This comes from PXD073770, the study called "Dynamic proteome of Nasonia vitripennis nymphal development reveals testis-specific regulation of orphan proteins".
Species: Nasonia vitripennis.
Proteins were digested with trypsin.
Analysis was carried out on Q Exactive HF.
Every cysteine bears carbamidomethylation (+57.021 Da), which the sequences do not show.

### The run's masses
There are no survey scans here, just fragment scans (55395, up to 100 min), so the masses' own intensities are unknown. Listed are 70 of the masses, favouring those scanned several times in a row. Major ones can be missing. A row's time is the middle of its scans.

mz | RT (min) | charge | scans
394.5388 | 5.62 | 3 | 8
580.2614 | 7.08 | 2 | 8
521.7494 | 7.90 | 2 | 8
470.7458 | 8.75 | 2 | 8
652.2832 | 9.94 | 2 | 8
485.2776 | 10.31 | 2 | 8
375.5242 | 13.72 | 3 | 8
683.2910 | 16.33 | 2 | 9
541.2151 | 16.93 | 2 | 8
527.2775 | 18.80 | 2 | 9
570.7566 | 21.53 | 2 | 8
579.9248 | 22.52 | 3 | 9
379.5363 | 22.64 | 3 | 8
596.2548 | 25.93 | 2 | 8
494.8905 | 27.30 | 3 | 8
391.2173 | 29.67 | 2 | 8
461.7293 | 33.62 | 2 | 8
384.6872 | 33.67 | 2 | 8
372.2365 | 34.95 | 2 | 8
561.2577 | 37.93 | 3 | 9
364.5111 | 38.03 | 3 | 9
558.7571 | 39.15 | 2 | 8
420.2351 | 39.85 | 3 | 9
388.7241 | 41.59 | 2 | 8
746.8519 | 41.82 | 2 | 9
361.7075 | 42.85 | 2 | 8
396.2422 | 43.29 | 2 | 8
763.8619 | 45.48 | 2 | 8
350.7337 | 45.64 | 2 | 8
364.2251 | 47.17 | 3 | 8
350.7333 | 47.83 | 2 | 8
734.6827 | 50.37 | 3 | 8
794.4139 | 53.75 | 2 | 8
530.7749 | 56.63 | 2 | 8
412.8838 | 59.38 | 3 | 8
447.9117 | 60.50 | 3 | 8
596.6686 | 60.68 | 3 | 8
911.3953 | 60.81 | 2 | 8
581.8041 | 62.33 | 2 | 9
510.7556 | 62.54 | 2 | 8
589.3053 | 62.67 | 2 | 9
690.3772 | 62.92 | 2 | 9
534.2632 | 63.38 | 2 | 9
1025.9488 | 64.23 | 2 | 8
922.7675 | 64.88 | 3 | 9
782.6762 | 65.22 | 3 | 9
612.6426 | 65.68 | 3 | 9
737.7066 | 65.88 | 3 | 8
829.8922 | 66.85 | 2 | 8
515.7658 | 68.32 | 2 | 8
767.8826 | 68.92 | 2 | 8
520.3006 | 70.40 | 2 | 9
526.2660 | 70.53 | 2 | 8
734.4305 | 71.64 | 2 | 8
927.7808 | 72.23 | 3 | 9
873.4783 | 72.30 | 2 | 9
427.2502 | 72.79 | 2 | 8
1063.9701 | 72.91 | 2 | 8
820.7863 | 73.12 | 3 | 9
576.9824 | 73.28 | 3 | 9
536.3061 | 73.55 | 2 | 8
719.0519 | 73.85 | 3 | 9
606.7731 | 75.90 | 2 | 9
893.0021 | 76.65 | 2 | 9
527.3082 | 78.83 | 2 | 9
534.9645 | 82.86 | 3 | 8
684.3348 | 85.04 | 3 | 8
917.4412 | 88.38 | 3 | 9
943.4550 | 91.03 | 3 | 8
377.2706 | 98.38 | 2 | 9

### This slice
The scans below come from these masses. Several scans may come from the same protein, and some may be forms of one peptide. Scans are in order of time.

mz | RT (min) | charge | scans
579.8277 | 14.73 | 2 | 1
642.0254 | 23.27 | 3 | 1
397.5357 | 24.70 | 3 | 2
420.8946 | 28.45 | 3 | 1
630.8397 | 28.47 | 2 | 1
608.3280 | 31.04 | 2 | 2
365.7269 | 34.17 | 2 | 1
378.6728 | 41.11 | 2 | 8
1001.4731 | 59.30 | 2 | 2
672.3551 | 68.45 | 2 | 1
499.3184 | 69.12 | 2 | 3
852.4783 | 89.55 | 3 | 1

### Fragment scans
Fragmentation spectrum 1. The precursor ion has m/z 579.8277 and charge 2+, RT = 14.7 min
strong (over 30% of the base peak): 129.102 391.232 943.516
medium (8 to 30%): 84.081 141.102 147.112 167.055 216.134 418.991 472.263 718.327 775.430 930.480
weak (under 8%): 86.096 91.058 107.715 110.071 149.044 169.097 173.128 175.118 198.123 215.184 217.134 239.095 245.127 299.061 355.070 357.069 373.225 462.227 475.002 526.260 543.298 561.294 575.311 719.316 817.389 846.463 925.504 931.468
Candidate peptides:
* SKPASIINSNK, probability 99%
Protein: Tether containing UBX domain for GLUT4 (100113923, A0A7M7H6K3)
Matched peaks:
m/z 147.112: y1
m/z 462.227: y4
m/z 575.311: y5
m/z 775.430: y7
m/z 846.463: y8
m/z 943.516: y9
m/z 472.263: y9++
m/z 216.134: b2
m/z 129.102: y1-H2O
m/z 925.504: y9-H2O
m/z 198.123: b2-H2O
m/z 84.081: immonium K-NH3
m/z 86.096: immonium L/I

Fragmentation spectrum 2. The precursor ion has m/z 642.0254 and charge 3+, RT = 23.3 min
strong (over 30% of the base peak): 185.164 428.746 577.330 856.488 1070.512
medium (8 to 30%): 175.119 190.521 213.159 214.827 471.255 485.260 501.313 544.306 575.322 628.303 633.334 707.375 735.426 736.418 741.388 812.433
Candidate peptides:
* LKEQAHVYVPSKPNVSK, probability 90%
Protein: Tether containing UBX domain for GLUT4 (100113923, A0A7M7H6K3)
Matched peaks:
m/z 544.306: y5
m/z 856.488: y8
m/z 428.746: y8++
m/z 707.375: b6
m/z 485.260: b8++

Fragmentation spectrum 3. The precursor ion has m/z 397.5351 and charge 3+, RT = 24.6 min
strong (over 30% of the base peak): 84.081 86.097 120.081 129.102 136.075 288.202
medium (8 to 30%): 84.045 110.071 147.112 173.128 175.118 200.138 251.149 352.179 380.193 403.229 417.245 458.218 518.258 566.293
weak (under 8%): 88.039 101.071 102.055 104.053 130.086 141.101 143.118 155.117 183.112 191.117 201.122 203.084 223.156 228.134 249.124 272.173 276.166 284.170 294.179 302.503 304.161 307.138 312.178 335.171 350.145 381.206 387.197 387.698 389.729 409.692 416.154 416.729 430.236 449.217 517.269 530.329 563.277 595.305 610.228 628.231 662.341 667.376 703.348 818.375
Candidate peptides:
* FKPDHYDLR, probability 99%
Protein: Tether containing UBX domain for GLUT4 (100113923, A0A7M7H6K3)
Matched peaks:
m/z 175.118: y1
m/z 288.202: y2
m/z 403.229: y3
m/z 566.293: y4
m/z 703.348: y5
m/z 352.179: y5++
m/z 818.375: y6
m/z 409.692: y6++
m/z 458.218: y7++
m/z 276.166: b2
m/z 449.217: y7-H2O++
m/z 350.145: int PDH
m/z 416.154: int DHY
m/z 628.231: int PDHYD
m/z 84.081: immonium K-NH3
m/z 86.097: immonium L/I
m/z 88.039: immonium D
m/z 110.071: immonium H
m/z 120.081: immonium F
m/z 136.075: immonium Y

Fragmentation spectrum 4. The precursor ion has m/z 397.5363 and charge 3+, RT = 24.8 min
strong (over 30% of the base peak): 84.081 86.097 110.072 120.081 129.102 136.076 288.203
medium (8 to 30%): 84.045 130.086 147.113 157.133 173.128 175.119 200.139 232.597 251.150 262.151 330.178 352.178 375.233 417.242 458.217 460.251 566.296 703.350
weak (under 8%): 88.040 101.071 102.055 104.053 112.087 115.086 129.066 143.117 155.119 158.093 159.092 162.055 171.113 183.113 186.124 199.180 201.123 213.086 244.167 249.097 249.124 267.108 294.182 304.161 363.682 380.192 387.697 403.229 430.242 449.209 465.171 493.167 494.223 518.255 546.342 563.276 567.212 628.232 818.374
The same precursor as scan 3 and at about the same time. The peaks in common include scan 3's y1, y2, y3, y4, y5, y5++, y6 and y7++.
Candidate peptides:
* FKPDHYDLR, probability 99%
Protein: Tether containing UBX domain for GLUT4 (100113923, A0A7M7H6K3)
Matched peaks:
m/z 175.119: y1
m/z 288.203: y2
m/z 403.229: y3
m/z 566.296: y4
m/z 703.350: y5
m/z 352.178: y5++
m/z 818.374: y6
m/z 458.217: y7++
m/z 158.093: y1-NH3
m/z 449.209: y7-H2O++
m/z 213.086: int PD
m/z 628.232: int PDHYD
m/z 84.081: immonium K-NH3
m/z 86.097: immonium L/I
m/z 88.040: immonium D
m/z 110.072: immonium H
m/z 112.087: immonium R-NH3
m/z 120.081: immonium F
m/z 136.076: immonium Y

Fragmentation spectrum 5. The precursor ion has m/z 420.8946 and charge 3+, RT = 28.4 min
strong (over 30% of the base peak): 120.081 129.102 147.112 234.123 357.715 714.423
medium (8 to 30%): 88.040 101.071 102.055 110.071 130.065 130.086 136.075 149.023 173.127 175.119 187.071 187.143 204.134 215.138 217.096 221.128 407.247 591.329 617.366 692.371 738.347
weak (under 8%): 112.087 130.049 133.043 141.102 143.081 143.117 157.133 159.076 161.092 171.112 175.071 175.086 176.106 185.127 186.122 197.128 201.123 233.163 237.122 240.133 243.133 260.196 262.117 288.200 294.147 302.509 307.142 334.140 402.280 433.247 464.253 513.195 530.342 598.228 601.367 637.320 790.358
Candidate peptides:
* NFGEVPSQVKR, probability 99%
Protein: Enkurin domain-containing protein (100123550, A0A7M7GC43)
Matched peaks:
m/z 175.119: y1
m/z 402.280: y3
m/z 530.342: y4
m/z 617.366: y5
m/z 714.423: y6
m/z 357.715: y6++
m/z 407.247: y7++
m/z 262.117: b2
m/z 234.123: a2
m/z 334.140: int FGE
m/z 101.071: immonium Q
m/z 102.055: immonium E
m/z 112.087: immonium R-NH3
m/z 120.081: immonium F

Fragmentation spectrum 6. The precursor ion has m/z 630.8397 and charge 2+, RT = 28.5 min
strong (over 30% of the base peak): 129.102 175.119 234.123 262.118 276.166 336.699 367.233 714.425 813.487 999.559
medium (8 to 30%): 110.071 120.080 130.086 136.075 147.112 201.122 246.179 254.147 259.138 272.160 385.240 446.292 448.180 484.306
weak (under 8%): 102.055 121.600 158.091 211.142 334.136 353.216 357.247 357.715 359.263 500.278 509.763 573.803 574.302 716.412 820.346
Same neutral mass as scan 5, at another charge and at about the same time. Recurring here: that scan's b2, y1, y6 and y6++.
Candidate peptides:
* NFGEVPSQVKR, probability 90%
Protein: Enkurin domain-containing protein (100123550, A0A7M7GC43)
Matched peaks:
m/z 175.119: y1
m/z 714.425: y6
m/z 357.715: y6++
m/z 813.487: y7
m/z 999.559: y9
m/z 500.278: y9++
m/z 262.118: b2
m/z 448.180: b4
m/z 158.091: y1-NH3
m/z 234.123: a2
m/z 334.136: int FGE
m/z 102.055: immonium E
m/z 120.080: immonium F

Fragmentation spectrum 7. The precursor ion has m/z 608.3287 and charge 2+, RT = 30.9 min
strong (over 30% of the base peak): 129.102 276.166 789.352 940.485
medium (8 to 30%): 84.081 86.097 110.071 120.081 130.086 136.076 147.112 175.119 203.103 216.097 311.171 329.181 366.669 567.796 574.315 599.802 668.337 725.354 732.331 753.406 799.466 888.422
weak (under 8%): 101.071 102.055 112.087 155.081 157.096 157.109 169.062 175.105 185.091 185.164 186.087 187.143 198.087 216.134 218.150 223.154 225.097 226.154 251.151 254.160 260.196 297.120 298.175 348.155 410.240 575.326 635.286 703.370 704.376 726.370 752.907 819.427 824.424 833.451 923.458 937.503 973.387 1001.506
Candidate peptides:
* RPEPVFVDTR, probability 90%
Protein: Enkurin domain-containing protein (100123550, A0A7M7GC43)
Matched peaks:
m/z 175.119: y1
m/z 276.166: y2
m/z 833.451: y7
m/z 254.160: b2
m/z 940.485: b8
m/z 157.109: y1-H2O
m/z 923.458: b8-NH3
m/z 102.055: immonium E
m/z 112.087: immonium R-NH3
m/z 120.081: immonium F
Looks chimeric with: QSLVGPPESM[+15.9949]R, 2+, precursor 608.80. Ions: b2 216.097, b3 329.181, y6 732.331, y7 789.352, y8 888.422, y9 1001.506

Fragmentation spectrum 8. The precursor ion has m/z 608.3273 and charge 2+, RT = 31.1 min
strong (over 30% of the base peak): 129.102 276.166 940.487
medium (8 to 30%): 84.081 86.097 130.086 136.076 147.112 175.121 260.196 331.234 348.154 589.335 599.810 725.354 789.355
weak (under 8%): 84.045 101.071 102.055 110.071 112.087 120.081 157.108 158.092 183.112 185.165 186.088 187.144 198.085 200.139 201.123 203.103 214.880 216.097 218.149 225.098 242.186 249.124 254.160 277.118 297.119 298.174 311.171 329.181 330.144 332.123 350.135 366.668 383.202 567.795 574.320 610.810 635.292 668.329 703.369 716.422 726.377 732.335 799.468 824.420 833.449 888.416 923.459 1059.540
Same precursor as scan 7 and at about the same time. Shared peaks include that scan's b2, b8, y1, y2 and y7.
Candidate peptides:
* RPEPVFVDTR, probability 99%
Protein: Enkurin domain-containing protein (100123550, A0A7M7GC43)
Matched peaks:
m/z 175.121: y1
m/z 276.166: y2
m/z 833.449: y7
m/z 1059.540: y9
m/z 254.160: b2
m/z 383.202: b3
m/z 940.487: b8
m/z 157.108: y1-H2O
m/z 158.092: y1-NH3
m/z 923.459: b8-NH3
m/z 599.810: parent-NH3++
m/z 84.045: immonium E-H2O
m/z 102.055: immonium E
m/z 112.087: immonium R-NH3
m/z 120.081: immonium F
Looks chimeric with: QSLVGPPESM[+15.9949]R, 2+, precursor 608.80. Ions: b2 216.097, b3 329.181, y6 732.335, y7 789.355, y8 888.416

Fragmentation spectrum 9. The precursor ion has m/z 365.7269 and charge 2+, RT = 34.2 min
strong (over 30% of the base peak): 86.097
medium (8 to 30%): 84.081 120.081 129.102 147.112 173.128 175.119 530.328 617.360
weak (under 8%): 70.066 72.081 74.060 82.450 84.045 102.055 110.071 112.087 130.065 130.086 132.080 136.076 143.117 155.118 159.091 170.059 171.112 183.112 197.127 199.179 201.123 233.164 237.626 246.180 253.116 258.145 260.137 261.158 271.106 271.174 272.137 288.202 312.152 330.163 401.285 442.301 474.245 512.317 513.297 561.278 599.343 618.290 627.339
Candidate peptides: unassigned

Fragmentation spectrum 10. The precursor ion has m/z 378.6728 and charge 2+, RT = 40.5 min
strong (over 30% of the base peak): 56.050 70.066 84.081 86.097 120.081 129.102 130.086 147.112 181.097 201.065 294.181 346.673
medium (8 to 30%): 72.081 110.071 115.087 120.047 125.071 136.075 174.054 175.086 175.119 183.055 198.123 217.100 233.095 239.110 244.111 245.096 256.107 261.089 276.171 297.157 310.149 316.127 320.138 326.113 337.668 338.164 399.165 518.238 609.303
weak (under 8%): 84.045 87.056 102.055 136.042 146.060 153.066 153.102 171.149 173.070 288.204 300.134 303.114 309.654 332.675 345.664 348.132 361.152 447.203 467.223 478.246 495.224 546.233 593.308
Candidate peptides: not identified

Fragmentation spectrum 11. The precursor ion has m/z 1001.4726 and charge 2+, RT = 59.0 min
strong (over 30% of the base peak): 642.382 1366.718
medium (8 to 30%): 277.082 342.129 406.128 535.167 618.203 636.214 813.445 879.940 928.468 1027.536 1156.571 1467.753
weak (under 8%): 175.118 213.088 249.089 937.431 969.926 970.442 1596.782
Candidate peptides:
* M[+15.9949]EEETPIEVDGNPGIEVK, probability 99%
Protein: Tether containing UBX domain for GLUT4 (100113923, A0A7M7H6K3)
Matched peaks:
m/z 642.382: y6
m/z 813.445: y8
m/z 928.468: y9
m/z 1027.536: y10
m/z 1156.571: y11
m/z 1366.718: y13
m/z 1467.753: y14
m/z 1596.782: y15
m/z 277.082: b2
m/z 406.128: b3
m/z 535.167: b4
m/z 636.214: b5
m/z 342.129: b3-CH4SO
m/z 618.203: b5-H2O
m/z 249.089: a2

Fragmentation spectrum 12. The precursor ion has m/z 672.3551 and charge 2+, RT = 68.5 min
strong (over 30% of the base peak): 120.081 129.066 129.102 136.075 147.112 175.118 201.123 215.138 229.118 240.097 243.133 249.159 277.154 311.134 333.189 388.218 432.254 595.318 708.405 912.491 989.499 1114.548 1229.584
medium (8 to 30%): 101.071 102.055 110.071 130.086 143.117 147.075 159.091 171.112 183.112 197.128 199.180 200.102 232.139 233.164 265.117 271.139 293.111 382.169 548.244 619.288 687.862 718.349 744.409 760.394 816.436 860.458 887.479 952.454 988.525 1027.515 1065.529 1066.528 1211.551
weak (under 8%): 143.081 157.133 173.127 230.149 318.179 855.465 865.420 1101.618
Candidate peptides:
* TKYVQEYVWK, probability 99%
Protein: MYND-type domain-containing protein (100119943, A0A7M7IST3)
Matched peaks:
m/z 147.112: y1
m/z 333.189: y2
m/z 432.254: y3
m/z 595.318: y4
m/z 1114.548: y8
m/z 230.149: b2
m/z 129.102: y1-H2O
m/z 130.086: y1-NH3
m/z 101.071: immonium Q
m/z 102.055: immonium E
m/z 136.075: immonium Y
m/z 159.091: immonium W

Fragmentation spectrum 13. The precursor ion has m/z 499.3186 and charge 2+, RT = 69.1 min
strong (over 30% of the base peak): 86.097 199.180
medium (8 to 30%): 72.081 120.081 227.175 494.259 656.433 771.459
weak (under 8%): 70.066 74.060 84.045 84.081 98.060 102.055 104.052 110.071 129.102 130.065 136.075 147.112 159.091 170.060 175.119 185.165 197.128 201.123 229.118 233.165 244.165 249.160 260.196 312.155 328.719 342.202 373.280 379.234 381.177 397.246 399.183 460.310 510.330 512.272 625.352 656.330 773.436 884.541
Candidate peptides:
* IIDPVSIIK, probability 99%
Protein: Tether containing UBX domain for GLUT4 (100113923, A0A7M7H6K3)
Matched peaks:
m/z 147.112: y1
m/z 260.196: y2
m/z 373.280: y3
m/z 460.310: y4
m/z 656.433: y6
m/z 328.719: y6++
m/z 771.459: y7
m/z 884.541: y8
m/z 227.175: b2
m/z 342.202: b3
m/z 625.352: b6
m/z 129.102: y1-H2O
m/z 199.180: a2
m/z 197.128: int PV
m/z 201.123: int SI
m/z 229.118: int ID
m/z 312.155: int DPV
m/z 397.246: int PVSI
m/z 399.183: int DPVS
m/z 510.330: int PVSII
m/z 70.066: immonium P
m/z 72.081: immonium V
m/z 84.081: immonium K-NH3
m/z 86.097: immonium L/I

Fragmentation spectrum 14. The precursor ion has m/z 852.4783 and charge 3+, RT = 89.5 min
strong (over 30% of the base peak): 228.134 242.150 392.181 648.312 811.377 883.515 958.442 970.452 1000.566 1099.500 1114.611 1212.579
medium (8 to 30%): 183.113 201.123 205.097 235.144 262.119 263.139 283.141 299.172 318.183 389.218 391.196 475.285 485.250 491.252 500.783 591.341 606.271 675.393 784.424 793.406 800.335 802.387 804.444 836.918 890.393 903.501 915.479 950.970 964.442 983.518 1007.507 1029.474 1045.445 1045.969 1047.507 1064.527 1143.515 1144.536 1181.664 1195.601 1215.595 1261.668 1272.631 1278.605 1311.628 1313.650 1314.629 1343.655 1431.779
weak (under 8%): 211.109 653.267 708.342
Candidate peptides:
* IQFPNALVLQGLFNPVETVQTVK, probability 99%
Protein: Tether containing UBX domain for GLUT4 (100113923, A0A7M7H6K3)
Matched peaks:
m/z 475.285: y4
m/z 675.393: y6
m/z 804.444: y7
m/z 903.501: y8
m/z 1000.566: y9
m/z 500.783: y9++
m/z 1114.611: y10
m/z 1261.668: y11
m/z 1431.779: y13
m/z 242.150: b2
m/z 389.218: b3
m/z 784.424: b7
m/z 883.515: b8
m/z 1181.664: b11
m/z 283.141: int PNA
m/z 299.172: int NAL
m/z 318.183: int GLF
Looks chimeric with: VYEVLEGIFTDMMR, 2+, precursor 851.91. Ions: b2 263.139, b3 392.181, b4 491.252, y6 800.335, y8 970.452, y10 1212.579

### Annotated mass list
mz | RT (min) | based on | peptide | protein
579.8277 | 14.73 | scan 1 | SKPASIINSNK | Tether containing UBX domain for GLUT4 (A0A7M7H6K3)
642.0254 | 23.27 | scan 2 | LKEQAHVYVPSKPNVSK | Tether containing UBX domain for GLUT4 (A0A7M7H6K3)
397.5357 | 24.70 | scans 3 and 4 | FKPDHYDLR | Tether containing UBX domain for GLUT4 (A0A7M7H6K3)
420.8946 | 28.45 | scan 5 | NFGEVPSQVKR | Enkurin domain-containing protein (A0A7M7GC43)
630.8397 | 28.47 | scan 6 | NFGEVPSQVKR | Enkurin domain-containing protein (A0A7M7GC43)
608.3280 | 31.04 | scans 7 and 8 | RPEPVFVDTR | Enkurin domain-containing protein (A0A7M7GC43)
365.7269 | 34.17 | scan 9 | unknown | -
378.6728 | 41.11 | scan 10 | unknown | -
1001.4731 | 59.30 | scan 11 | M[+15.9949]EEETPIEVDGNPGIEVK | Tether containing UBX domain for GLUT4 (A0A7M7H6K3)
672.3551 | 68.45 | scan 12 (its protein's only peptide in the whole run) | TKYVQEYVWK | MYND-type domain-containing protein (A0A7M7IST3) (rests on one peptide)
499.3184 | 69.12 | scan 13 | IIDPVSIIK | Tether containing UBX domain for GLUT4 (A0A7M7H6K3)
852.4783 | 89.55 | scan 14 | IQFPNALVLQGLFNPVETVQTVK | Tether containing UBX domain for GLUT4 (A0A7M7H6K3)

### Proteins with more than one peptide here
- Scans 1, 2, 3, 4, 11, 13 and 14: 6 peptides of Tether containing UBX domain for GLUT4 (100113923, A0A7M7H6K3). These scans cover residues 40-48, 164-180, 191-201, 204-212, 256-273 and 369-391 of its 528 residues.
- Scans 5, 6, 7 and 8: 2 peptides of Enkurin domain-containing protein (100123550, A0A7M7GC43). These scans cover residues 126-135 and 156-166 of its 276 residues.